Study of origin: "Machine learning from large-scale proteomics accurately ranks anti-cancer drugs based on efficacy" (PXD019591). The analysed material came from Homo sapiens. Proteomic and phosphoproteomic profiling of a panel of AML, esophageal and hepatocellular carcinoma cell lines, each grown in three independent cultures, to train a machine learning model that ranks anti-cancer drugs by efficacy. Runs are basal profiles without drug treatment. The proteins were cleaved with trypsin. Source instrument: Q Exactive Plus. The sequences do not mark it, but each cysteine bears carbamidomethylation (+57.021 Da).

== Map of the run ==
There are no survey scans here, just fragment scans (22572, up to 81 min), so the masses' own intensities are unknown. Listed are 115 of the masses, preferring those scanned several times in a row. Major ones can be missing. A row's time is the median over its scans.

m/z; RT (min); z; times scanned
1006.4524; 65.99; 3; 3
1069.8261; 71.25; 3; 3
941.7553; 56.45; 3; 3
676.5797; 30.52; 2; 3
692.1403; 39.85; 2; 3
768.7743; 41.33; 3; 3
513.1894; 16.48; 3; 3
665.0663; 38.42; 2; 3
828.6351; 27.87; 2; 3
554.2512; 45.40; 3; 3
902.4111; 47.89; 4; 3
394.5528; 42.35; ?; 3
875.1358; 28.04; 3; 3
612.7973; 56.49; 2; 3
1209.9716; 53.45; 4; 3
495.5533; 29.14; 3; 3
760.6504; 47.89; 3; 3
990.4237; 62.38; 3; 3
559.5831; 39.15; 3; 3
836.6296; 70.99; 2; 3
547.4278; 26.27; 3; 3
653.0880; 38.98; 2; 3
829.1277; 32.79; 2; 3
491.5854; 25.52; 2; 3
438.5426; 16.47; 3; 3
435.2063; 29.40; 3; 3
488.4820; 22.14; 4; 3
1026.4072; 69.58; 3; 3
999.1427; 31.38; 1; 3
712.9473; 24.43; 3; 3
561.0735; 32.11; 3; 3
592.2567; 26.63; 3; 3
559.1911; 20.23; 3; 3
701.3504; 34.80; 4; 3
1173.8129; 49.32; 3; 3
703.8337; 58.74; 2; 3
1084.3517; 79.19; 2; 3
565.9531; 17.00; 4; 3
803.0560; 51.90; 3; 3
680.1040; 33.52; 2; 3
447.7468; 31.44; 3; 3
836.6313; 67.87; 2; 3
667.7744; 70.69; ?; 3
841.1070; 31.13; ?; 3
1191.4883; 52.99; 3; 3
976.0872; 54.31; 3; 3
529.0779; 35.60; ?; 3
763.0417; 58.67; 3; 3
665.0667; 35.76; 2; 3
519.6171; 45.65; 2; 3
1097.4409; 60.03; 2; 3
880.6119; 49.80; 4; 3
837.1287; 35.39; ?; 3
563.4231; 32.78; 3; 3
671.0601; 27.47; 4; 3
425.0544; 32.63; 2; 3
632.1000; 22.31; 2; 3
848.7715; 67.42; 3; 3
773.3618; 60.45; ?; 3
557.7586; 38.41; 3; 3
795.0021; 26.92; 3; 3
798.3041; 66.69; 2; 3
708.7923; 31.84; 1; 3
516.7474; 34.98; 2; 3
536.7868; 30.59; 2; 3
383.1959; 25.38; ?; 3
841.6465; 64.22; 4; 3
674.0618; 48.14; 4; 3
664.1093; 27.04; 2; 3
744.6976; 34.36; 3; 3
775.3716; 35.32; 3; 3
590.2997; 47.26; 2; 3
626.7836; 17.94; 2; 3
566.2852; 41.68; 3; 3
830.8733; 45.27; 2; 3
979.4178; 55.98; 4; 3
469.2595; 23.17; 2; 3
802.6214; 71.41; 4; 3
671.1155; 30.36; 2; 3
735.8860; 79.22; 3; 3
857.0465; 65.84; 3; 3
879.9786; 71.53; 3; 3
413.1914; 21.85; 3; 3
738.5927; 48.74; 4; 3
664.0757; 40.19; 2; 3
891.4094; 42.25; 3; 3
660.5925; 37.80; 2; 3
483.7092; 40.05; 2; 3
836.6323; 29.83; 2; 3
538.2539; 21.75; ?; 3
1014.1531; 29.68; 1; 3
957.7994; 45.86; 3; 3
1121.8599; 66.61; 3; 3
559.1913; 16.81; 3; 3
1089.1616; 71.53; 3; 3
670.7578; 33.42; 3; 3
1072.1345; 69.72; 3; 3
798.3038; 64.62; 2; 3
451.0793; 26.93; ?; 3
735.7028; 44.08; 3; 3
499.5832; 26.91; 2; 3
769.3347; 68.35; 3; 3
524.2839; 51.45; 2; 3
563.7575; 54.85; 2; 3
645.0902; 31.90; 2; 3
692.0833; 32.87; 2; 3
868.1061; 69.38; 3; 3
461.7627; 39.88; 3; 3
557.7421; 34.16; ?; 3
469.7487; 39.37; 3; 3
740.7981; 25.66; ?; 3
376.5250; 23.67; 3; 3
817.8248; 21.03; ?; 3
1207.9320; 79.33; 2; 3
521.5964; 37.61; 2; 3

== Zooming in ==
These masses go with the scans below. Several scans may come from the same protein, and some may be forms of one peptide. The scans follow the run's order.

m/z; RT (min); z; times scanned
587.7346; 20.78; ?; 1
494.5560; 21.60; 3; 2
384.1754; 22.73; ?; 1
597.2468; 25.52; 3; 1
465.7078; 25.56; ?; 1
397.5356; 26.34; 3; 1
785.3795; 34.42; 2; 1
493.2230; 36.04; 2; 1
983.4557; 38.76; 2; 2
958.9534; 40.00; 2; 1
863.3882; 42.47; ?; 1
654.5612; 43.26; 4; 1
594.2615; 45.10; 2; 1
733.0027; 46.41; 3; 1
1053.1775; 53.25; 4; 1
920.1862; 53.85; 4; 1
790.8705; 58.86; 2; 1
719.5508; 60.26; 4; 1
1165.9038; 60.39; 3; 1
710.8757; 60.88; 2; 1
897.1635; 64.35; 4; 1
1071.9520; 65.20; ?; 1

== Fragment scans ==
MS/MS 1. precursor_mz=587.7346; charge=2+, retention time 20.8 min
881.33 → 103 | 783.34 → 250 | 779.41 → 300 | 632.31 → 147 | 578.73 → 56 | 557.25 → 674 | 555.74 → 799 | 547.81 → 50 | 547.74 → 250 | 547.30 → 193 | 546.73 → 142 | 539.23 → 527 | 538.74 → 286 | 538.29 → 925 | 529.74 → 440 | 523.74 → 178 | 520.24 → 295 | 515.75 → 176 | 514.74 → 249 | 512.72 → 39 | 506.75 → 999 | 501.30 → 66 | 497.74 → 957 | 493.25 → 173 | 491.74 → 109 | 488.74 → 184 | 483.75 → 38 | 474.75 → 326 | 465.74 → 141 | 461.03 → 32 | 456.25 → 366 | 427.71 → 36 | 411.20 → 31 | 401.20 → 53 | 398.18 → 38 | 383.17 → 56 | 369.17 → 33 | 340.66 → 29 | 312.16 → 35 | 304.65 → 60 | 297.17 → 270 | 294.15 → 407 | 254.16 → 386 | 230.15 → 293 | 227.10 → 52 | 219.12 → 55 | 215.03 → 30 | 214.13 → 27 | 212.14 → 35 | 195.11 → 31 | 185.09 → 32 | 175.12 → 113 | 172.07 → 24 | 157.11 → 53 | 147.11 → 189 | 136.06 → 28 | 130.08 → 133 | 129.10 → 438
Possible sequences:
1. RPM[Oxidation]SS[Phospho]PEM[Oxidation]K, likely
2. RPM[Oxidation]S[Phospho]SPEM[Oxidation]K, unlikely
Localization is not certain.
Protein: Host cell factor 1 (HCFC1, P51610)
What each peak is for the leading candidate: 147.11 = y1, 294.15 = y2, 520.24 = y4, 254.16 = b2, 401.20 = b3, 881.33 = b7, 129.10 = y1-H2O, 130.08 = y1-NH3, 230.15 = y2-CH4SO, 456.25 = y4-CH4SO, 557.25 = b5-H3PO4, 783.34 = b7-H3PO4, 555.74 = prec-CH4SO++, 578.73 = prec-H2O++

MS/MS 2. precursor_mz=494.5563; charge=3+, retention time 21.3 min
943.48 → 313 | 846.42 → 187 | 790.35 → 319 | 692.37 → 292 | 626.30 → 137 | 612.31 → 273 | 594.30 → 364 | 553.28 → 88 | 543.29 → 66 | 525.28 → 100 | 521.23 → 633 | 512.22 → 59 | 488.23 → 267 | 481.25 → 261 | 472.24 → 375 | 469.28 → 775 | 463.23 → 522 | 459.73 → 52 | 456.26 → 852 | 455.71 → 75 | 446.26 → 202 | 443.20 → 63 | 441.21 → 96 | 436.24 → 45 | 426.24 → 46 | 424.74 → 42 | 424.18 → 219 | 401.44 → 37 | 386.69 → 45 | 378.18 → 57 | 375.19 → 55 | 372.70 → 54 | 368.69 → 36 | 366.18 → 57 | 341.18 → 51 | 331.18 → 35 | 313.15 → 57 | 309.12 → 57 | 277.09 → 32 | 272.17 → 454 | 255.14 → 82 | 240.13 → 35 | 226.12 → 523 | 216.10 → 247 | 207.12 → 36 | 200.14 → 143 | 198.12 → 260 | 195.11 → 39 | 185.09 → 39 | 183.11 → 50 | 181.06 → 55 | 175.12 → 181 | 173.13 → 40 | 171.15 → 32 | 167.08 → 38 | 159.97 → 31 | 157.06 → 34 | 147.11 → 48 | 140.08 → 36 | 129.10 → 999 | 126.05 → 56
Possible sequences:
1. PQSQPPHS[Phospho]SPSPR, possible
2. PQSQPPHSS[Phospho]PSPR, possible
Localization is not certain.
Protein: Histone acetyltransferase p300 (EP300, Q09472) (or a close relative)
What each peak is for the leading candidate: 175.12 = y1, 272.17 = y2, 456.26 = y4, 543.29 = y5, 424.18 = y7++, 521.23 = y9++, 226.12 = b2, 313.15 = b3, 441.21 = b4, 386.69 = b7++, 255.14 = y2-NH3, 525.28 = y5-H2O, 612.31 = y6-H3PO4, 375.19 = y7-H3PO4++, 846.42 = y8-H3PO4, 943.48 = y9-H3PO4, 472.24 = y9-H3PO4++, 512.22 = y9-H2O++, 378.18 = b7-NH3++, 198.12 = a2, 167.08 = int SP-H2O, 185.09 = int SP, 195.11 = int PP, 216.10 = int QS

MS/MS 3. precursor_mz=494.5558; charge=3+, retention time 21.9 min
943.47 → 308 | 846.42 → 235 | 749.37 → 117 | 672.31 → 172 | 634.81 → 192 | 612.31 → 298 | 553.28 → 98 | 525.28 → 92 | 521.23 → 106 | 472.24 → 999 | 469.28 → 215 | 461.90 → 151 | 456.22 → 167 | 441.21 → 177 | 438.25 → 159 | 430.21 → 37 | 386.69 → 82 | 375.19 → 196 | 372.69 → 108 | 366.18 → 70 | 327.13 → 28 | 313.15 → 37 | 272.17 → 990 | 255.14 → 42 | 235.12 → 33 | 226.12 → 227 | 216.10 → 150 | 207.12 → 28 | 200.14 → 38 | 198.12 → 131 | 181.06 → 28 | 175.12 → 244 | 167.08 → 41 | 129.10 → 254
Possible sequences:
1. PQSQPPHSSPS[Phospho]PR, probable
Protein: Histone acetyltransferase p300 (EP300, Q09472) (or a close relative)
What each peak is: 175.12 = y1, 272.17 = y2, 521.23 = y9++, 226.12 = b2, 313.15 = b3, 441.21 = b4, 386.69 = b7++, 430.21 = b8++, 255.14 = y2-NH3, 438.25 = y4-H3PO4, 525.28 = y5-H3PO4, 612.31 = y6-H3PO4, 749.37 = y7-H3PO4, 375.19 = y7-H3PO4++, 846.42 = y8-H3PO4, 943.47 = y9-H3PO4, 472.24 = y9-H3PO4++, 198.12 = a2, 461.90 = prec-H3PO4+++, 207.12 = int PH-CO, 216.10 = int QS, 235.12 = int PH

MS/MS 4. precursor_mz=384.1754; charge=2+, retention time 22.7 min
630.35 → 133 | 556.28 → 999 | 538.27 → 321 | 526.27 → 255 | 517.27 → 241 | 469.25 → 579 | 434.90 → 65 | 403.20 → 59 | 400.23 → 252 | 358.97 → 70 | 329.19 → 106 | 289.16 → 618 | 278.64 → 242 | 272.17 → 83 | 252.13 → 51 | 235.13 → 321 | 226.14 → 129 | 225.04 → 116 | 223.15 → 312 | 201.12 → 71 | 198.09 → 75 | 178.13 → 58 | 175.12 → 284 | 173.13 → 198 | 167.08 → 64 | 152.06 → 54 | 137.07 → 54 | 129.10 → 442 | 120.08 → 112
Possible sequences:
1. LSS[Phospho]AGPR, confident
Protein: ATPase family AAA domain-containing protein 2 (ATAD2, Q6PL18)
What each peak is: 175.12 = y1, 272.17 = y2, 329.19 = y3, 400.23 = y4, 201.12 = b2, 469.25 = y5-H3PO4, 235.13 = y5-H3PO4++, 556.28 = y6-H3PO4, 278.64 = y6-H3PO4++, 173.13 = a2

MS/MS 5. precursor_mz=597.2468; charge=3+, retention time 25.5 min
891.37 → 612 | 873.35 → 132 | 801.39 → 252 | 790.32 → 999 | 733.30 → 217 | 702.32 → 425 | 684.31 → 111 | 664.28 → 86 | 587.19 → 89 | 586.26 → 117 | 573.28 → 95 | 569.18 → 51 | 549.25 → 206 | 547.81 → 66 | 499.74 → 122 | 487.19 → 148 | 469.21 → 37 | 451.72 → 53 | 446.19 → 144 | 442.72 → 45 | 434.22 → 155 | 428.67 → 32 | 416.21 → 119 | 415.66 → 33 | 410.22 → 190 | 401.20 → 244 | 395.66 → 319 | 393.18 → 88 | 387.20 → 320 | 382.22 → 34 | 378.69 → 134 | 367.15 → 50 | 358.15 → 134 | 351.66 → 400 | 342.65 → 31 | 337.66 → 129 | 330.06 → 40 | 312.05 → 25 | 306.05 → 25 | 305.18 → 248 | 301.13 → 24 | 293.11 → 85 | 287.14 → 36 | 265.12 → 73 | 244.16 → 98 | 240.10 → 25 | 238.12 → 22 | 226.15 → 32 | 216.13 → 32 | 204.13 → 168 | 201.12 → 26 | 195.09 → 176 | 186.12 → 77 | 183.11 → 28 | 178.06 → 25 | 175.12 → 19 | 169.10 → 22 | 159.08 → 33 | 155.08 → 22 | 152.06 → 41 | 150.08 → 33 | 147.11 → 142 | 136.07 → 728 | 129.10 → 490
Possible sequences:
1. SKGHYEVTGS[Phospho]DDETGK, confident
Protein: Neuroblast differentiation-associated protein AHNAK (AHNAK, Q09666)
What each peak is: 147.11 = y1, 204.13 = y2, 305.18 = y3, 434.22 = y4, 549.25 = y5, 664.28 = y6, 216.13 = b2, 410.22 = b4, 573.28 = b5, 287.14 = b5++, 702.32 = b6, 351.66 = b6++, 801.39 = b7, 401.20 = b7++, 451.72 = b8++, 129.10 = y1-H2O, 186.12 = y2-H2O, 416.21 = y4-H2O, 733.30 = y7-H3PO4, 367.15 = y7-H3PO4++, 790.32 = y8-H3PO4, 395.66 = y8-H3PO4++, 891.37 = y9-H3PO4, 446.19 = y9-H3PO4++, 684.31 = b6-H2O, 342.65 = b6-H2O++, 442.72 = b8-H2O++, 382.22 = a4, 159.08 = int TG, 183.11 = int VT-H2O, 195.09 = int GH, 201.12 = int VT, 265.12 = int YE-CO, 293.11 = int YE, 301.13 = int HY, 358.15 = int GHY, 487.19 = int GHYE

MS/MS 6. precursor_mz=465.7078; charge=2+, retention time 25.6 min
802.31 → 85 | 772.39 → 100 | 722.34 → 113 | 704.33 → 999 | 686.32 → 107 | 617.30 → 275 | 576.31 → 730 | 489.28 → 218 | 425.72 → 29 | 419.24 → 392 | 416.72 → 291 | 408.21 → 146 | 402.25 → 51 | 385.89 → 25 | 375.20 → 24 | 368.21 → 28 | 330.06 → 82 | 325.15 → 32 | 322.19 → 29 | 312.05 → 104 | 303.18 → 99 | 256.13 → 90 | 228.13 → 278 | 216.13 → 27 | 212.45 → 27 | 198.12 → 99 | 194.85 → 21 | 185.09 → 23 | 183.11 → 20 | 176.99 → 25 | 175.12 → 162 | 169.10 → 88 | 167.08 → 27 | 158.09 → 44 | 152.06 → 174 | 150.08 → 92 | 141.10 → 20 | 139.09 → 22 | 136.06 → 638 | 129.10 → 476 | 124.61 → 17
Possible sequences:
1. KSES[Phospho]PFR, confident
Protein: Histone-lysine N-methyltransferase SETD2 (SETD2, Q9BYW2)
What each peak is: 175.12 = y1, 322.19 = y2, 419.24 = y3, 802.31 = y6, 216.13 = b2, 158.09 = y1-NH3, 617.30 = y5-H3PO4, 704.33 = y6-H3PO4, 198.12 = b2-H2O, 256.13 = b5-H3PO4++, 416.72 = prec-H3PO4++

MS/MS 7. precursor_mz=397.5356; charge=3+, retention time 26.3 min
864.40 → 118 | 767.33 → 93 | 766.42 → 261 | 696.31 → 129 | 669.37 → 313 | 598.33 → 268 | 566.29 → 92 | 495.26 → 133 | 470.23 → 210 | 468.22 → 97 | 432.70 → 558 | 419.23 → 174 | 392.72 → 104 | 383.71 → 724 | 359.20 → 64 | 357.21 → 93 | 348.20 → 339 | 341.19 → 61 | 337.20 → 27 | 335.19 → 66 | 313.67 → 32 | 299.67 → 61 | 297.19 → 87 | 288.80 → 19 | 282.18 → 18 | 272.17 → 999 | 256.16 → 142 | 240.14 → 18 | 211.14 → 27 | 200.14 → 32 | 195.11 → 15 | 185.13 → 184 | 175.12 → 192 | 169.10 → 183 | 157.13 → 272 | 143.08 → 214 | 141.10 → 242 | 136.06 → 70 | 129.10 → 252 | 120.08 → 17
Possible sequences:
1. AALAPAKES[Phospho]PR, confident
Protein: Treacle protein (TCOF1, Q13428)
What each peak is: 175.12 = y1, 272.17 = y2, 696.31 = y5, 864.40 = y7, 432.70 = y7++, 468.22 = y8++, 143.08 = b2, 256.16 = b3, 341.19 = y3-H3PO4, 470.23 = y4-H3PO4, 598.33 = y5-H3PO4, 299.67 = y5-H3PO4++, 669.37 = y6-H3PO4, 335.19 = y6-H3PO4++, 766.42 = y7-H3PO4, 383.71 = y7-H3PO4++, 419.23 = y8-H3PO4++, 141.10 = int AP-CO, 157.13 = int AL-CO, 169.10 = int AP, 185.13 = int AL, 200.14 = int AK, 240.14 = int APA, 282.18 = int LAP, 297.19 = int PAK

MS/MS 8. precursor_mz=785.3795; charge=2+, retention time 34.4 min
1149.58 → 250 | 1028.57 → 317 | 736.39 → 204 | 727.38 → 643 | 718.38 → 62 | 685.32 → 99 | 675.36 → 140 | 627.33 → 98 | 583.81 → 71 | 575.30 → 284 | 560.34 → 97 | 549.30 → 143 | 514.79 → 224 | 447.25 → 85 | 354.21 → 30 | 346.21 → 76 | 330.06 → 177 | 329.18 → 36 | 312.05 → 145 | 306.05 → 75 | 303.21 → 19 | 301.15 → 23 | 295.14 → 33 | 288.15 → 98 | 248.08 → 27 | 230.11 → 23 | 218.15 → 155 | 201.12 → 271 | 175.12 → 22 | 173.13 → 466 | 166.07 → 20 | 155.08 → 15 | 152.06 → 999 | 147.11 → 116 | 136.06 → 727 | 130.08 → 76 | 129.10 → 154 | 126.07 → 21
Possible sequences:
1. SISSS[Phospho]PQKDLTQAK, probable
Protein: Ubiquitin-associated protein 2-like (UBAP2L, Q14157)
What each peak is: 147.11 = y1, 218.15 = y2, 346.21 = y3, 447.25 = y4, 560.34 = y5, 675.36 = y6, 1028.57 = y9, 514.79 = y9++, 685.32 = y12++, 201.12 = b2, 288.15 = b3, 129.10 = y1-H2O, 130.08 = y1-NH3, 329.18 = y3-NH3, 549.30 = y10-H3PO4++, 173.13 = a2, 736.39 = prec-H3PO4++, 301.15 = int TQA, 354.21 = int PQK

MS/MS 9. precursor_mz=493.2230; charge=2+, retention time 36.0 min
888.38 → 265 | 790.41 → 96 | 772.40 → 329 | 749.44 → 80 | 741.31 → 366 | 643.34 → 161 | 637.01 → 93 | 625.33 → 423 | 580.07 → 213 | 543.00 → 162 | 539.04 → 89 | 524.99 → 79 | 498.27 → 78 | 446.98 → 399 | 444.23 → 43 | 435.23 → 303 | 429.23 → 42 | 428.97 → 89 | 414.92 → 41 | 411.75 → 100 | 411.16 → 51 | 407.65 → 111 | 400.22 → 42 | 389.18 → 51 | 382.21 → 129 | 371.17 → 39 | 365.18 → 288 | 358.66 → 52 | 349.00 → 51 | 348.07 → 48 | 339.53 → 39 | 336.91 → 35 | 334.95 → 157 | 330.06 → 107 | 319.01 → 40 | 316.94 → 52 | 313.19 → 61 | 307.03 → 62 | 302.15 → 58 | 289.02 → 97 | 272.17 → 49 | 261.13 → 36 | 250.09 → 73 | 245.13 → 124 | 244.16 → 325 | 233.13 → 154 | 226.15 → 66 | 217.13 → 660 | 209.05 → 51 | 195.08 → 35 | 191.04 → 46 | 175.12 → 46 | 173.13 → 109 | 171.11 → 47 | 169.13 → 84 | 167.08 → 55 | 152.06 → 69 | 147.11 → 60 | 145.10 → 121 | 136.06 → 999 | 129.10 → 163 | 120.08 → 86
Possible sequences:
1. PFGSVSS[Phospho]PK, confident
Protein: PDZ and LIM domain protein 5 (PDLIM5, Q96HC4)
What each peak is: 147.11 = y1, 244.16 = y2, 411.16 = y3, 741.31 = y7, 888.38 = y8, 245.13 = b2, 302.15 = b3, 389.18 = b4, 129.10 = y1-H2O, 226.15 = y2-H2O, 313.19 = y3-H3PO4, 400.22 = y4-H3PO4, 643.34 = y7-H3PO4, 790.41 = y8-H3PO4, 371.17 = b4-H2O, 217.13 = a2, 444.23 = prec-H3PO4++, 120.08 = imm(F)

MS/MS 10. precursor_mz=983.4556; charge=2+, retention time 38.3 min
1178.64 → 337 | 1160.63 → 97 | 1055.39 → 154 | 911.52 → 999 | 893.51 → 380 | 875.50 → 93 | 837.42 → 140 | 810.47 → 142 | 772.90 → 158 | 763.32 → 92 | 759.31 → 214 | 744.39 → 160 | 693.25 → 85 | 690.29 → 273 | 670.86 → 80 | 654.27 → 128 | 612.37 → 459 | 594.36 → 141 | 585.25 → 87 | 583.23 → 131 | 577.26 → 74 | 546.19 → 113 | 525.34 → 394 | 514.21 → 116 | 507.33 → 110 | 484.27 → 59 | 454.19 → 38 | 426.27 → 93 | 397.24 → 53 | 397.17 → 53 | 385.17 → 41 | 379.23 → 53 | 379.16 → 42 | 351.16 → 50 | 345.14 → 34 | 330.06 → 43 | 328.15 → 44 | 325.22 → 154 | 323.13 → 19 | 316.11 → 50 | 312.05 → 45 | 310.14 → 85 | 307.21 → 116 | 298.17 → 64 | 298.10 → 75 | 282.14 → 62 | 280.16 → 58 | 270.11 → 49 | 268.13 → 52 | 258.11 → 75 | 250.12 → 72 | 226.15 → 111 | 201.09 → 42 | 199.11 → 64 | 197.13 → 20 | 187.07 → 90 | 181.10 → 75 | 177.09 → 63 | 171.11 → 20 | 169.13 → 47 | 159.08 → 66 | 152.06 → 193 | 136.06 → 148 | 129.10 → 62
Possible sequences:
1. KPVTVSPTTPTS[Phospho]PTEGEAS, probable
2. KPVTVSPTTPT[Phospho]SPTEGEAS, unlikely
Localization is not certain.
Protein: Cytoplasmic dynein 1 light intermediate chain 1 (DYNC1LI1, Q9Y6G9)
What each peak is for the leading candidate: 177.09 = y2, 690.29 = y7, 1055.39 = y10, 226.15 = b2, 325.22 = b3, 426.27 = b4, 525.34 = b5, 612.37 = b6, 810.47 = b8, 911.52 = b9, 159.08 = y2-H2O, 345.14 = y4-H2O, 759.31 = y8-H3PO4, 307.21 = b3-H2O, 507.33 = b5-H2O, 594.36 = b6-H2O, 893.51 = b9-H2O, 1178.64 = b12-H3PO4, 169.13 = int PV-CO, 171.11 = int PT-CO, 181.10 = int PT-H2O, 187.07 = int EG, 197.13 = int PV, 199.11 = int PT, 201.09 = int EA, 258.11 = int GEA, 280.16 = int PVT-H2O, 298.10 = int EGE-H2O, 298.17 = int PVT, 310.14 = int PTE-H2O, 316.11 = int EGE, 328.15 = int PTE, 385.17 = int PTEG, 397.24 = int PVTV, 484.27 = int PVTVS, 514.21 = int PTEGE, 585.25 = int PTEGEA, 693.25 = int PTS[Phospho]PTE

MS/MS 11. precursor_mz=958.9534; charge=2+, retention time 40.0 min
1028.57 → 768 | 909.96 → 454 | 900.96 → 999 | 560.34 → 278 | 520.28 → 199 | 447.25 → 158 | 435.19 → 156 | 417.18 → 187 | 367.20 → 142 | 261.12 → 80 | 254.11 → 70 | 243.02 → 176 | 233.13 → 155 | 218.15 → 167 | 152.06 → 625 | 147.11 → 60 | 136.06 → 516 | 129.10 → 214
Relative to scan 8, this peptide measures about 347.15 Da heavier. Recurring here: that scan's y1, y2, y4, y5 and y9.
Possible sequences:
1. YPSSISSS[Phospho]PQKDLTQAK, likely
2. YPSSIS[Phospho]SSPQKDLTQAK, unlikely
3. YPSSISS[Phospho]SPQKDLTQAK, unlikely
Localization is not certain.
Protein: Ubiquitin-associated protein 2-like (UBAP2L, Q14157)
What each peak is for the leading candidate: 147.11 = y1, 218.15 = y2, 447.25 = y4, 560.34 = y5, 1028.57 = y9, 261.12 = b2, 435.19 = b4, 129.10 = y1-H2O, 417.18 = b4-H2O, 233.13 = a2, 909.96 = prec-H3PO4++

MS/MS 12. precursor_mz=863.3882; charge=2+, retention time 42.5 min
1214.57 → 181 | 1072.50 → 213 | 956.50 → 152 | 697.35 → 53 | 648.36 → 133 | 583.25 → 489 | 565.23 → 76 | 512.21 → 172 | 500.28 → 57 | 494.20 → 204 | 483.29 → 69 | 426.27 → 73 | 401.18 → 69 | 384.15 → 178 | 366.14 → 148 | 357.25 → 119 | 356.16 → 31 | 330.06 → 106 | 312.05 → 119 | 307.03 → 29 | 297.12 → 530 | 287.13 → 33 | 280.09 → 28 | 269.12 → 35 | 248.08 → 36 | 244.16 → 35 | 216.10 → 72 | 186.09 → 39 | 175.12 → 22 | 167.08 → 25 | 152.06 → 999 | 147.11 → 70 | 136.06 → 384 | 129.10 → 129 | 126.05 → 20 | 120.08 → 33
Possible sequences:
1. [Gln->pyro-Glu]-QGQSQAASSSSVTS[Phospho]PIK, probable
Protein: Cyclin-T2 (CCNT2, O60583)
What each peak is: 147.11 = y1, 357.25 = y3, 1072.50 = y10, 1214.57 = y12, 297.12 = b3, 384.15 = b4, 512.21 = b5, 583.25 = b6, 129.10 = y1-H2O, 426.27 = y4-H3PO4, 280.09 = b3-NH3, 366.14 = b4-H2O, 494.20 = b5-H2O, 565.23 = b6-H2O, 269.12 = a3, 356.16 = a4, 186.09 = int GQ, 216.10 = int QS, 287.13 = int SQA, 401.18 = int GQSQ

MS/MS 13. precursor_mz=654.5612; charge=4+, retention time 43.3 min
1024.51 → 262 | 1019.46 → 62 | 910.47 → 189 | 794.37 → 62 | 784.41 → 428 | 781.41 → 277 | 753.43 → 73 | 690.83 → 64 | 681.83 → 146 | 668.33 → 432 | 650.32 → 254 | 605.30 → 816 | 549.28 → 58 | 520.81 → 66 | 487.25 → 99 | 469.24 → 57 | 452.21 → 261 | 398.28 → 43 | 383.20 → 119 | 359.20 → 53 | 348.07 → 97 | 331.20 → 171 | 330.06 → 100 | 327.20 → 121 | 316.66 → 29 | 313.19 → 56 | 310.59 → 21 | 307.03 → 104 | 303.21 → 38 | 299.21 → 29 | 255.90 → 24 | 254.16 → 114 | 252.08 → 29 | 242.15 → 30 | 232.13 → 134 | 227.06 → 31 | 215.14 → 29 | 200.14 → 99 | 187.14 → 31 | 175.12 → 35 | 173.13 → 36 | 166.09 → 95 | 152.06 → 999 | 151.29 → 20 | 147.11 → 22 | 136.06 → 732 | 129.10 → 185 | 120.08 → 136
Possible sequences:
1. RPEPSTLENITDDKYATVSS[Phospho]PSK, likely
2. RPEPSTLENITDDKYATVS[Phospho]SPSK, unlikely
3. RPEPSTLENITDDKYAT[Phospho]VSSPSK, unlikely
4. RPEPSTLENITDDKY[Phospho]ATVSSPSK, unlikely
Localization is not certain.
Protein: OTU domain-containing protein 4 (OTUD4, Q01804)
What each peak is for the leading candidate: 147.11 = y1, 331.20 = y3, 1019.46 = y9, 254.16 = b2, 383.20 = b3, 668.33 = b6, 781.41 = b7, 910.47 = b8, 1024.51 = b9, 129.10 = y1-H2O, 313.19 = y3-H2O, 487.25 = y5-H3PO4, 690.83 = y13-H3PO4++, 549.28 = b5-H2O, 650.32 = b6-H2O, 753.43 = a7

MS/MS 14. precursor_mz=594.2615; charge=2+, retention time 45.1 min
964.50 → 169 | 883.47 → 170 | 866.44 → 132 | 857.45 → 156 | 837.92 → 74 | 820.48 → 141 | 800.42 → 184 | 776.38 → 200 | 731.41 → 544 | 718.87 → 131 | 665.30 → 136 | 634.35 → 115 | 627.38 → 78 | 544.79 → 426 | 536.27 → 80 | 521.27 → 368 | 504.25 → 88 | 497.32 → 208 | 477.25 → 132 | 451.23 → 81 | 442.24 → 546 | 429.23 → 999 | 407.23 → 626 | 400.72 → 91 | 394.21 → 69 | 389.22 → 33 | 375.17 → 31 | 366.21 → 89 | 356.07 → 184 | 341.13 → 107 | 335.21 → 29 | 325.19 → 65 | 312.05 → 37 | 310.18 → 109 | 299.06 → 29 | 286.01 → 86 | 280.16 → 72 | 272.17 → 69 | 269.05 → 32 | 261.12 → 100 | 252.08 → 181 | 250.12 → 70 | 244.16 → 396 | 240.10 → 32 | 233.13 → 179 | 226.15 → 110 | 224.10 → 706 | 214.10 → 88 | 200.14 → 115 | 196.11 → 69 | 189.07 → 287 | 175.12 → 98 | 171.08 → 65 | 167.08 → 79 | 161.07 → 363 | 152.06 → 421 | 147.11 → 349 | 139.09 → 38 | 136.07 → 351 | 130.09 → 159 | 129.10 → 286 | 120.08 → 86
Possible sequences:
1. GMTS[Phospho]PINPYK, confident
Protein: Zinc finger E-box-binding homeobox 2 (ZEB2, O60315)
What each peak is: 147.11 = y1, 310.18 = y2, 407.23 = y3, 521.27 = y4, 634.35 = y5, 731.41 = y6, 366.21 = y6++, 189.07 = b2, 129.10 = y1-H2O, 130.09 = y1-NH3, 389.22 = y3-H2O, 504.25 = y4-NH3, 800.42 = y7-H3PO4, 400.72 = y7-H3PO4++, 161.07 = a2, 325.19 = int PIN, 375.17 = int NPY

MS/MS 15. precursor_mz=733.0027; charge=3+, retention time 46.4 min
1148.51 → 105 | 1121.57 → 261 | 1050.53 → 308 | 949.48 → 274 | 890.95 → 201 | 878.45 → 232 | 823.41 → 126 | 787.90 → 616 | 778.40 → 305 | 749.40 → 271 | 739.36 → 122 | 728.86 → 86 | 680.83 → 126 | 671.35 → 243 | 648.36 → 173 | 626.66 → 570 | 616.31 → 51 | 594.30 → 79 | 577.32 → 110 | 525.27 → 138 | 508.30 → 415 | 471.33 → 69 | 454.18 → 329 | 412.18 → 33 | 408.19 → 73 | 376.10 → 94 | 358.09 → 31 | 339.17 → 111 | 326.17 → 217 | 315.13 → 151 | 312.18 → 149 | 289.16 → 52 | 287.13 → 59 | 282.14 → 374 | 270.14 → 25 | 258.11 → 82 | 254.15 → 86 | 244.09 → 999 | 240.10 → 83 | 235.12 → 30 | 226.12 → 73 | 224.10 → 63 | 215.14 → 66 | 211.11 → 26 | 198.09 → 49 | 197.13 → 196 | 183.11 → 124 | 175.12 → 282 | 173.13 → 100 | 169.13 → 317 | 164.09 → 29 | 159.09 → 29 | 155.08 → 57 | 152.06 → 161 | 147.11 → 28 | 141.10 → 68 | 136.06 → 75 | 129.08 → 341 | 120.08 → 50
Possible sequences:
1. [Gln->pyro-Glu]-QVAGDAPVEQATAETAS[Phospho]PVHR, confident
Protein: Ras-responsive element-binding protein 1 (RREB1, Q92766)
What each peak is: 175.12 = y1, 312.18 = y2, 508.30 = y4, 1148.51 = y10, 211.11 = b2, 282.14 = b3, 339.17 = b4, 577.32 = y5-H3PO4, 289.16 = y5-H3PO4++, 648.36 = y6-H3PO4, 749.40 = y7-H3PO4, 878.45 = y8-H3PO4, 949.48 = y9-H3PO4, 1050.53 = y10-H3PO4, 1121.57 = y11-H3PO4, 787.90 = y15-H3PO4++, 823.41 = y16-H3PO4++, 183.11 = a2, 254.15 = a3, 169.13 = int PV-CO, 197.13 = int PV, 240.10 = int EQ-H2O, 244.09 = int AGD, 258.11 = int EQ, 315.13 = int AGDA, 326.17 = int PVE, 525.27 = int PVEQA

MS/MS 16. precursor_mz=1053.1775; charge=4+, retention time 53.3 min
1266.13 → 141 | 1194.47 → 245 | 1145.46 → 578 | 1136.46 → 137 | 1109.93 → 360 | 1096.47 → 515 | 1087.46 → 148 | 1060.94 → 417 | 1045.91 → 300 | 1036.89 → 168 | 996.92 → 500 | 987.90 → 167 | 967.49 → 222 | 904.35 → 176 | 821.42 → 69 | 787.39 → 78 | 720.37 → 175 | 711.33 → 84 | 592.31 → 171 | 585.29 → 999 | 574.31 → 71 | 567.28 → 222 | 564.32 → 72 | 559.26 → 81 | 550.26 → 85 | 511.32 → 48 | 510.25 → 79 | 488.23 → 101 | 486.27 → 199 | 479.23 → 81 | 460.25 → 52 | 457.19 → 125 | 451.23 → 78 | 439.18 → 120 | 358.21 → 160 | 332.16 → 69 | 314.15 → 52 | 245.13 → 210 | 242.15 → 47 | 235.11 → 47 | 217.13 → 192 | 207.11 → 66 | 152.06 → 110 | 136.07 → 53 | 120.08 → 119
Possible sequences:
1. FSPFLQTAEDNTQDEVAGAPADHHGPS[Phospho]DEEQGS[Phospho]PPEDK, probable
Protein: Ras-responsive element-binding protein 1 (RREB1, Q92766)
What each peak is: 488.23 = y4, 585.29 = y5, 235.11 = b2, 332.16 = b3, 479.23 = b4, 592.31 = b5, 720.37 = b6, 821.42 = b7, 567.28 = y5-H2O, 711.33 = y7-H3PO4, 904.35 = y16-H3PO4++, 1045.91 = y19-H3PO4++, 1109.93 = y21-H3PO4++, 1145.46 = y22-H3PO4++, 314.15 = b3-H2O, 574.31 = b5-H2O, 207.11 = a2, 451.23 = a4, 564.32 = a5, 217.13 = int PF-CO, 242.15 = int LQ, 245.13 = int PF, 358.21 = int PFL, 439.18 = int PPED, 486.27 = int PFLQ, 120.08 = imm(F)

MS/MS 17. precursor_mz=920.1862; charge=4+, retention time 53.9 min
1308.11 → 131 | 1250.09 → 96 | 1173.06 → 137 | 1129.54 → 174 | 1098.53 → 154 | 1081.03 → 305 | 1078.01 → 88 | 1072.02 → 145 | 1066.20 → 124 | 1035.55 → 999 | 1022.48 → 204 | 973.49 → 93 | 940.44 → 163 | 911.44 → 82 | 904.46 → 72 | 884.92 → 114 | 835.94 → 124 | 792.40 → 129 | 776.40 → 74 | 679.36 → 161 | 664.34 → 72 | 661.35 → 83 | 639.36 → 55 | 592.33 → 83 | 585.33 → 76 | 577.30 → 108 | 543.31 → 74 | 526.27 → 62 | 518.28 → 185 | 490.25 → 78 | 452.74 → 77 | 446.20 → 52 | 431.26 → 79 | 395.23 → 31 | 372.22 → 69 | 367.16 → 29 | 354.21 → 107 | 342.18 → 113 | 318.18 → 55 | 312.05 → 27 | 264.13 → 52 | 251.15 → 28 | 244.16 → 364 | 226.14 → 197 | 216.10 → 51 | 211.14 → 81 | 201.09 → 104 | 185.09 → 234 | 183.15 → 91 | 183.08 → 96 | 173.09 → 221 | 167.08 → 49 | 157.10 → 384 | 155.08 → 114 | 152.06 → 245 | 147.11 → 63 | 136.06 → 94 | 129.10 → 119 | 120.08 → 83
Possible sequences:
1. EAPSPLMIHSPQMSQFQSLTHQS[Phospho]PPQQNVQPK, possible
2. EAPSPLMIHSPQMSQFQSLT[Phospho]HQSPPQQNVQPK, unlikely
3. EAPSPLMIHSPQMSQFQS[Phospho]LTHQSPPQQNVQPK, unlikely
Localization is not certain.
Protein: Bromodomain-containing protein 4 (BRD4, O60885)
What each peak is for the leading candidate: 147.11 = y1, 244.16 = y2, 372.22 = y3, 585.33 = y5, 1035.55 = y9, 518.28 = y9++, 884.92 = y15++, 1022.48 = y17++, 1308.11 = y22++, 1098.53 = y28+++, 201.09 = b2, 129.10 = y1-H2O, 354.21 = y3-H2O, 835.94 = y15-H3PO4++, 940.44 = y16-NH3++, 973.49 = y17-H3PO4++, 1078.01 = y18-NH3++, 183.08 = b2-H2O, 367.16 = b4-H2O, 577.30 = b6-H2O, 173.09 = a2, 157.10 = int PS-CO, 167.08 = int PS-H2O, 183.15 = int PL-CO, 185.09 = int PS, 211.14 = int PL, 216.10 = int SQ, 251.15 = int IH, 342.18 = int PLM, 395.23 = int PSPL, 526.27 = int PSPLM, 592.33 = int PLMIH, 639.36 = int PSPLMI, 664.34 = int PPQQNV, 679.36 = int PLMIHS, 120.08 = imm(F)

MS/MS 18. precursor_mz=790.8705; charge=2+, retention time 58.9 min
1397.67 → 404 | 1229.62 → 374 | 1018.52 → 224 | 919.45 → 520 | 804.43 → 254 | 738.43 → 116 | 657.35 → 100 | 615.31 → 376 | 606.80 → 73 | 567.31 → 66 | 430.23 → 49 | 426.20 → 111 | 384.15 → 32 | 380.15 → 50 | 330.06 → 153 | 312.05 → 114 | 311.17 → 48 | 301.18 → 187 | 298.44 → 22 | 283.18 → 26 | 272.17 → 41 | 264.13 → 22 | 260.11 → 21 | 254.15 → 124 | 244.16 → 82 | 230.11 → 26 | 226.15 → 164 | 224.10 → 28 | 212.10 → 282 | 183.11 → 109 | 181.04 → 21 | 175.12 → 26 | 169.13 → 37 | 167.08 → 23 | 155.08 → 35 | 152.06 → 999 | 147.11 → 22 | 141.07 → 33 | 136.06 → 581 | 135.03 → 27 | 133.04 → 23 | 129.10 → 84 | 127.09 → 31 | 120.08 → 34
Possible sequences:
1. IS[Phospho]APNVDFNLEGPK, confident
Protein: Neuroblast differentiation-associated protein AHNAK (AHNAK, Q09666)
What each peak is: 147.11 = y1, 244.16 = y2, 301.18 = y3, 430.23 = y4, 657.35 = y6, 804.43 = y7, 919.45 = y8, 1018.52 = y9, 1229.62 = y11, 615.31 = y11++, 129.10 = y1-H2O, 226.15 = y2-H2O, 283.18 = y3-H2O, 606.80 = y11-NH3++, 183.11 = b2-H3PO4, 254.15 = b3-H3PO4, 127.09 = int GP-CO, 155.08 = int GP, 212.10 = int PN, 311.17 = int PNV, 426.20 = int PNVD, 120.08 = imm(F)

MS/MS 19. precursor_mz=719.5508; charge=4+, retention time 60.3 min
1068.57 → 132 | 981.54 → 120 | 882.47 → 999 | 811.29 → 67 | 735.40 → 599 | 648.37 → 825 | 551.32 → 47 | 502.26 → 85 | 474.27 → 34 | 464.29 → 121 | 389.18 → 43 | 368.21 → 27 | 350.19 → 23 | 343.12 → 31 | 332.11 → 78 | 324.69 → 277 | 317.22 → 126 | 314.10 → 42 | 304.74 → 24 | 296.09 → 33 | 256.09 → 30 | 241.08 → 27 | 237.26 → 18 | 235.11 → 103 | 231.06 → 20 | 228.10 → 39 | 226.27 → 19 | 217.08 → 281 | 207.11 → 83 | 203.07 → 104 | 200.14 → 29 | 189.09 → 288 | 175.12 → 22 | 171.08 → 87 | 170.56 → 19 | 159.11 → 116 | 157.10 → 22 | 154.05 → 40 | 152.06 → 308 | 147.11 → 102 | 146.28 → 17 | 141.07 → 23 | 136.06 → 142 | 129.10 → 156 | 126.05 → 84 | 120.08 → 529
Possible sequences:
1. SEDDSAKFDS[Phospho]NEEDSASVFSPSFGLK, unlikely
2. SEDDS[Phospho]AKFDSNEEDSASVFSPSFGLK, unlikely
3. SEDDSAKFDSNEEDS[Phospho]ASVFSPSFGLK, unlikely
Localization is not certain.
Protein: DNA topoisomerase 2-beta (TOP2B, Q02880)
What each peak is for the leading candidate: 147.11 = y1, 317.22 = y3, 159.11 = y3++, 464.29 = y4, 551.32 = y5, 648.37 = y6, 324.69 = y6++, 735.40 = y7, 368.21 = y7++, 882.47 = y8, 981.54 = y9, 1068.57 = y10, 217.08 = b2, 332.11 = b3, 129.10 = y1-H2O, 314.10 = b3-H2O, 189.09 = a2, 200.14 = int AK, 203.07 = int DS, 207.11 = int FS-CO, 231.06 = int DD, 235.11 = int FS, 389.18 = int PSFG, 502.26 = int PSFGL, 120.08 = imm(F)

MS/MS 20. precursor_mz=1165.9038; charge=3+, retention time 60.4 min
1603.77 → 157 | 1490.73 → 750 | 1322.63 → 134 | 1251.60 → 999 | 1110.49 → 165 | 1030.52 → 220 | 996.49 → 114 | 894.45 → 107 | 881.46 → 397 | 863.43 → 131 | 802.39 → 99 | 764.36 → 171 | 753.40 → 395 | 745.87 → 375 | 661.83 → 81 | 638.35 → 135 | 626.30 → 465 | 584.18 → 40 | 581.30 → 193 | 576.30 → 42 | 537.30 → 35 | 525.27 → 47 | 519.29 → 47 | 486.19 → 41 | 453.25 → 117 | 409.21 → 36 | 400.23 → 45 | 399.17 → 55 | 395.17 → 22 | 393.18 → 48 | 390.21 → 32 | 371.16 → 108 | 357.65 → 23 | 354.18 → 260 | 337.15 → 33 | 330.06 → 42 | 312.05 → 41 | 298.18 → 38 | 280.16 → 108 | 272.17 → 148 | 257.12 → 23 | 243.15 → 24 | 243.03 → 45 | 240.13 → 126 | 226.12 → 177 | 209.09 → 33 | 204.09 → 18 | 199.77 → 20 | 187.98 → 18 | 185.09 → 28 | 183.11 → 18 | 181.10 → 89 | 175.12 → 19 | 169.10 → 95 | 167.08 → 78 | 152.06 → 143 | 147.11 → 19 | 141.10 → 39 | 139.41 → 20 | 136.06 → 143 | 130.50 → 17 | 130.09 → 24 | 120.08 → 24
Possible sequences:
1. [Gln->pyro-Glu]-QTPT[Phospho]PPTTQLPQQVQPSLPAAPSADQPQQQPR, possible
2. [Gln->pyro-Glu]-QT[Phospho]PTPPTTQLPQQVQPSLPAAPSADQPQQQPR, unlikely
3. [Gln->pyro-Glu]-QTPTPPTT[Phospho]QLPQQVQPSLPAAPSADQPQQQPR, unlikely
Localization is not certain.
Protein: Histone acetyltransferase p300 (EP300, Q09472)
What each peak is for the leading candidate: 175.12 = y1, 272.17 = y2, 400.23 = y3, 753.40 = y6, 881.46 = y7, 996.49 = y8, 1251.60 = y11, 626.30 = y11++, 1322.63 = y12, 661.83 = y12++, 1490.73 = y14, 745.87 = y14++, 894.45 = y17++, 393.18 = b4-H3PO4, 1030.52 = b10-H3PO4, 1110.49 = b10-H2O, 185.09 = a2, 141.10 = int PA-CO, 169.10 = int PA, 226.12 = int PQ, 240.13 = int PAA, 257.12 = int QQ, 280.16 = int PSL-H2O, 298.18 = int PSL, 354.18 = int PQQ, 453.25 = int PQQV, 525.27 = int PPTTQ, 537.30 = int PSLPAA, 581.30 = int PQQVQ, 638.35 = int PPTTQL

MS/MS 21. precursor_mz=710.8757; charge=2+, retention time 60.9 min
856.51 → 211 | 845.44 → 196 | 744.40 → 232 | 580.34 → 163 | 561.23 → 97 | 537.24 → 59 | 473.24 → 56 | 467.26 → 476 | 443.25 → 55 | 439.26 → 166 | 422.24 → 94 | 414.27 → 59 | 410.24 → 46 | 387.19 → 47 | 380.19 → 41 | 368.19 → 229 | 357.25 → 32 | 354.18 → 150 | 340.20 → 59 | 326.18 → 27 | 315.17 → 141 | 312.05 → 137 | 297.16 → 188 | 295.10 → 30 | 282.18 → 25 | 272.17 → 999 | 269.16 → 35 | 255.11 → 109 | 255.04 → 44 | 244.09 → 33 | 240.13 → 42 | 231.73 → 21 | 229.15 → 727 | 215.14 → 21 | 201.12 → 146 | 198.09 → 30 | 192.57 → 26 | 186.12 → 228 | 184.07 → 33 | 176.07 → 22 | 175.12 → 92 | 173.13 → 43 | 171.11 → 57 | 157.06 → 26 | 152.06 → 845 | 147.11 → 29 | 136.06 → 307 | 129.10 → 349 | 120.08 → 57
Possible sequences:
1. LGGS[Phospho]AVISLEGKPL, likely
Protein: Cofilin-1 (CFL1, P23528), if the peptide is right
What each peak is: 229.15 = y2, 357.25 = y3, 414.27 = y4, 856.51 = y8, 171.11 = b2, 297.16 = b4-H3PO4, 368.19 = b5-H3PO4, 467.26 = b6-H3PO4, 580.34 = b7-H3PO4, 315.17 = int EGK, 443.25 = int ISLE

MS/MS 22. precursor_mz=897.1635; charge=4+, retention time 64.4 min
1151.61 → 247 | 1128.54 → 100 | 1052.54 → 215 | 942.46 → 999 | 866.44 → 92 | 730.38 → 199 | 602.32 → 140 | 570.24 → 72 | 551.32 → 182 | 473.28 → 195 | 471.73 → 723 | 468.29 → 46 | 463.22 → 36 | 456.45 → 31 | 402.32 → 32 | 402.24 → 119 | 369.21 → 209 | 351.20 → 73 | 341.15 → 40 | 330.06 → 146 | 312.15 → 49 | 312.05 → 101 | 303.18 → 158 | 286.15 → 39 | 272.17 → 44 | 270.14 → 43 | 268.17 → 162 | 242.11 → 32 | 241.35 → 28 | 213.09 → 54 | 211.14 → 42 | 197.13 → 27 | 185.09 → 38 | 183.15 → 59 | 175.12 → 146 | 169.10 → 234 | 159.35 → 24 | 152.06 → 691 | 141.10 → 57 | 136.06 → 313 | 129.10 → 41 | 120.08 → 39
Possible sequences:
1. GPSPLVTMTPAVPAVT[Phospho]PVDEESSDGEPDQEAVQR, possible
2. GPSPLVTMTPAVPAVTPVDEES[Phospho]SDGEPDQEAVQR, unlikely
3. GPSPLVTMTPAVPAVTPVDEESS[Phospho]DGEPDQEAVQR, unlikely
Localization is not certain.
Protein: a variant or close relative of Serine/threonine-protein kinase SIK3 (SIK3, Q9Y2K2)
What each peak is for the leading candidate: 175.12 = y1, 303.18 = y2, 402.24 = y3, 473.28 = y4, 602.32 = y5, 730.38 = y6, 942.46 = y8, 471.73 = y8++, 1128.54 = y10, 242.11 = b3, 551.32 = b6, 1052.54 = b11, 1151.61 = b12, 286.15 = y2-NH3, 463.22 = y8-NH3++, 866.44 = b9-H2O, 141.10 = int PA-CO, 169.10 = int PA, 183.15 = int PL-CO, 185.09 = int PS, 197.13 = int VP, 211.14 = int PL, 213.09 = int PD, 268.17 = int PAV, 270.14 = int TPA, 312.15 = int PVD, 341.15 = int PDQ, 369.21 = int TPAV, 570.24 = int PVDEE

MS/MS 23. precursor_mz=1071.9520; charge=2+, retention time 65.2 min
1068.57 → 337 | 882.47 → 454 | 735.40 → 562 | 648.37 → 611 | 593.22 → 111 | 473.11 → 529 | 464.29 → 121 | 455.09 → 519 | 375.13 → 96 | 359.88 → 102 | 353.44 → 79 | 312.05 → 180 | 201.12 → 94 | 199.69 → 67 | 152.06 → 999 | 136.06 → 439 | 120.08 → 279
Possible sequences:
1. FDSNEEDS[Phospho]ASVFSPSFGLK, likely
2. FDS[Phospho]NEEDSASVFSPSFGLK, unlikely
Localization is not certain.
Protein: DNA topoisomerase 2-beta (TOP2B, Q02880)
What each peak is for the leading candidate: 464.29 = y4, 648.37 = y6, 735.40 = y7, 882.47 = y8, 1068.57 = y10, 593.22 = b5, 120.08 = imm(F)

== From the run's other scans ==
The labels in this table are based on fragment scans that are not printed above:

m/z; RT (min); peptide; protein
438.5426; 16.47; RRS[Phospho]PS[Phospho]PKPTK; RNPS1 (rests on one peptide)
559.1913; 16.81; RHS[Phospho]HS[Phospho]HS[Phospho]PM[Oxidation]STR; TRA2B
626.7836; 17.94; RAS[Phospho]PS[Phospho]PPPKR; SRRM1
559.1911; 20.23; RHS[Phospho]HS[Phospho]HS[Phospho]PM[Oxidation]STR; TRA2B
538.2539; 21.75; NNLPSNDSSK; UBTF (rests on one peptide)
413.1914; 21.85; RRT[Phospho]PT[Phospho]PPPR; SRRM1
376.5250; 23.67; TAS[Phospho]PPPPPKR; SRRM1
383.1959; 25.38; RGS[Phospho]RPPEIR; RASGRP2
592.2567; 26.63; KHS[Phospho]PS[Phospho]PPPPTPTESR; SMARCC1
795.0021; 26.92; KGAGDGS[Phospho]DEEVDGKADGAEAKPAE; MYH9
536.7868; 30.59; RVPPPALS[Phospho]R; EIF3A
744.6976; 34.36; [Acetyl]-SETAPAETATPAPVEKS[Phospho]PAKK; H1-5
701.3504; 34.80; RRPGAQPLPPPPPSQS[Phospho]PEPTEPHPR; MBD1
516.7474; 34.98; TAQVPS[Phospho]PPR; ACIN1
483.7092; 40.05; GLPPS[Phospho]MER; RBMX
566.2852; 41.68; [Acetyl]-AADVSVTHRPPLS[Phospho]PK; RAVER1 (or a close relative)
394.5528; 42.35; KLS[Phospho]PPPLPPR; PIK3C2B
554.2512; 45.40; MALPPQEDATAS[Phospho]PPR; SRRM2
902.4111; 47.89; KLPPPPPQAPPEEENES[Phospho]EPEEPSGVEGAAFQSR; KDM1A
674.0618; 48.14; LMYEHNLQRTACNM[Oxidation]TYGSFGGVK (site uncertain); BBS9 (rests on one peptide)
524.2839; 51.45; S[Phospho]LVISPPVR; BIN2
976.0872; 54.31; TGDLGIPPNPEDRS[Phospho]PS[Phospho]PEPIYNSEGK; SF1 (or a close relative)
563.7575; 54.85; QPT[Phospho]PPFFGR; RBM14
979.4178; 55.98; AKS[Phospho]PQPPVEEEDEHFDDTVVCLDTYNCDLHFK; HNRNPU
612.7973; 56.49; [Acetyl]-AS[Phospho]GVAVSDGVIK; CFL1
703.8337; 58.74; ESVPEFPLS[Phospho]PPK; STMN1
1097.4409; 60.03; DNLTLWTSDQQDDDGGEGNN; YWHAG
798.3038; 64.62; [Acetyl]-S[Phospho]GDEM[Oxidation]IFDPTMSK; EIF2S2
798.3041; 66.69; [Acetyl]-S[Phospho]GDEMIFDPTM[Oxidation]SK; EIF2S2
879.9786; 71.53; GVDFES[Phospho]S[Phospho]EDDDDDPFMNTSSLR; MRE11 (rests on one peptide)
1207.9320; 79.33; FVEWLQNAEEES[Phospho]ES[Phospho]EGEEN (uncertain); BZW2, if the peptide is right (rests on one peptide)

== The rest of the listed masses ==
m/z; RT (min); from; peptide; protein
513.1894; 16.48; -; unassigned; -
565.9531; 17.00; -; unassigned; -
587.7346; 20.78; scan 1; RPM[Oxidation]SS[Phospho]PEM[Oxidation]K (site uncertain); HCFC1
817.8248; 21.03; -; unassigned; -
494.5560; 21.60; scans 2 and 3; PQSQPPHSSPS[Phospho]PR; EP300 (or a close relative)
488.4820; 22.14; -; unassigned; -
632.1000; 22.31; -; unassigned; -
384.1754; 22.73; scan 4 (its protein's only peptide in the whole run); LSS[Phospho]AGPR; ATAD2 (rests on one peptide)
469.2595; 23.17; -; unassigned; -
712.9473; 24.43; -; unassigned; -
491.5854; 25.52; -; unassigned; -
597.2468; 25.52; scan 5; SKGHYEVTGS[Phospho]DDETGK; AHNAK
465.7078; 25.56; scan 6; KSES[Phospho]PFR; SETD2
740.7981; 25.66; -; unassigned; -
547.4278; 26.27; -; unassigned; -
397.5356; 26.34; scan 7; AALAPAKES[Phospho]PR; TCOF1
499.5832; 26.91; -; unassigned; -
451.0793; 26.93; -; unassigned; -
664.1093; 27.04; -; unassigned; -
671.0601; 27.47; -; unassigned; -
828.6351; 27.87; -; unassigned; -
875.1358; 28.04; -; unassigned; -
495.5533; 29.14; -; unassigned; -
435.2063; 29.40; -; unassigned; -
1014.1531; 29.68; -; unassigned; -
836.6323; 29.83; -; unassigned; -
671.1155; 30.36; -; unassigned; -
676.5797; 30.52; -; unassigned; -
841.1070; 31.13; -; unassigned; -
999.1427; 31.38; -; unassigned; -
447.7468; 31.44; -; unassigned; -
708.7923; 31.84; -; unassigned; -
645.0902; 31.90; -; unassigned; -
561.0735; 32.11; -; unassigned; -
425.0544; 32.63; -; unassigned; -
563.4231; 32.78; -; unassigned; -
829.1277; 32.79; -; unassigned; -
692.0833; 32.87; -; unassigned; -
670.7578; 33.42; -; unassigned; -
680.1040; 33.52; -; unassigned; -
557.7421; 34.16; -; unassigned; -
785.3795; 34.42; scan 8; SISSS[Phospho]PQKDLTQAK; UBAP2L
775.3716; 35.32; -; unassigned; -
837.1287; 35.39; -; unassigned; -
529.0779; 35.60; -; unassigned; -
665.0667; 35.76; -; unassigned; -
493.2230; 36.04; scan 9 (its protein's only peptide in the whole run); PFGSVSS[Phospho]PK; PDLIM5 (rests on one peptide)
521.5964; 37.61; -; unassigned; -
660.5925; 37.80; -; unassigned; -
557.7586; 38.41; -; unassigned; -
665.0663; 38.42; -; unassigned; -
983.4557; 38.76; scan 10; KPVTVSPTTPTS[Phospho]PTEGEAS (site uncertain); DYNC1LI1
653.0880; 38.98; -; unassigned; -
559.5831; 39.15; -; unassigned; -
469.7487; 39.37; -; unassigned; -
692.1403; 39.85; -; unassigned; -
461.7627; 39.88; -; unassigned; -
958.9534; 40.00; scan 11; YPSSISSS[Phospho]PQKDLTQAK (site uncertain); UBAP2L
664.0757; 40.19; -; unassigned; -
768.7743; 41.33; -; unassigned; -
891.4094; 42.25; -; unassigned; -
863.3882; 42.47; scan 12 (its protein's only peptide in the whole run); [Gln->pyro-Glu]-QGQSQAASSSSVTS[Phospho]PIK; CCNT2 (rests on one peptide)
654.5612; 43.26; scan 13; RPEPSTLENITDDKYATVSS[Phospho]PSK (site uncertain); OTUD4
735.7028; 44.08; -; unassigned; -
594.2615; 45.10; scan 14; GMTS[Phospho]PINPYK; ZEB2
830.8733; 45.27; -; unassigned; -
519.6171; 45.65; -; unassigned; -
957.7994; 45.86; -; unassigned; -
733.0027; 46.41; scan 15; [Gln->pyro-Glu]-QVAGDAPVEQATAETAS[Phospho]PVHR; RREB1
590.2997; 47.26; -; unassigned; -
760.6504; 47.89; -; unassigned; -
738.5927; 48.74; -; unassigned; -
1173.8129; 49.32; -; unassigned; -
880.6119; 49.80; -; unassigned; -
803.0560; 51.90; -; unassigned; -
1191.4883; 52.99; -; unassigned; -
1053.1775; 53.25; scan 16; FSPFLQTAEDNTQDEVAGAPADHHGPS[Phospho]DEEQGS[Phospho]PPEDK; RREB1
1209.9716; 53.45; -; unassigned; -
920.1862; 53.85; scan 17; EAPSPLMIHSPQMSQFQSLTHQS[Phospho]PPQQNVQPK (site uncertain); BRD4
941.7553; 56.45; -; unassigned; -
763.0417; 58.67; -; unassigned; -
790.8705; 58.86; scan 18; IS[Phospho]APNVDFNLEGPK; AHNAK
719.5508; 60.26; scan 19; SEDDSAKFDS[Phospho]NEEDSASVFSPSFGLK (site uncertain); TOP2B
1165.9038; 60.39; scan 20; [Gln->pyro-Glu]-QTPT[Phospho]PPTTQLPQQVQPSLPAAPSADQPQQQPR (site uncertain); EP300
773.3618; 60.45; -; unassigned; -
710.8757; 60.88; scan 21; LGGS[Phospho]AVISLEGKPL (uncertain); CFL1, if the peptide is right
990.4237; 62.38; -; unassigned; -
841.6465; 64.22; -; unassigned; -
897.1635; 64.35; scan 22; GPSPLVTMTPAVPAVT[Phospho]PVDEESSDGEPDQEAVQR (site uncertain); a variant or close relative of SIK3
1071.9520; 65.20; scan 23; FDSNEEDS[Phospho]ASVFSPSFGLK (site uncertain); TOP2B
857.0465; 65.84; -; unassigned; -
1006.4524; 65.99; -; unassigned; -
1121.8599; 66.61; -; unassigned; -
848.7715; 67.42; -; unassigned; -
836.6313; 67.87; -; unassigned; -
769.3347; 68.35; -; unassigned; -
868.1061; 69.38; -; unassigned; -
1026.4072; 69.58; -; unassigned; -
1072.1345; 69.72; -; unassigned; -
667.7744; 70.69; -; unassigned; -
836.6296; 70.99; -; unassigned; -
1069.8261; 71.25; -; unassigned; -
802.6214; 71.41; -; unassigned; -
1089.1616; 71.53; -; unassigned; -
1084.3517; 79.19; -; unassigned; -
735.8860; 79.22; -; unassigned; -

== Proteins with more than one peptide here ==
- Scans 2, 3 and 20: 2 peptides of Histone acetyltransferase p300 (EP300, Q09472). These scans cover residues 884-915 and 2318-2330 of its 2414 residues. 1 of the peptides could also come from a close relative.
- Scans 5 and 18: 2 peptides of Neuroblast differentiation-associated protein AHNAK (AHNAK, Q09666). These scans cover residues 5447-5460 and 5832-5847 of its 5890 residues.
- Scans 8 and 11: 2 peptides of Ubiquitin-associated protein 2-like (UBAP2L, Q14157). These scans cover residues 602-618 of its 1087 residues.
- Scans 15 and 16: 2 peptides of Ras-responsive element-binding protein 1 (RREB1, Q92766). These scans cover residues 1193-1230 and 1304-1324 of its 1687 residues.
- Scans 19 and 23: 2 peptides of DNA topoisomerase 2-beta (TOP2B, Q02880). These scans cover residues 1457-1482 of its 1626 residues.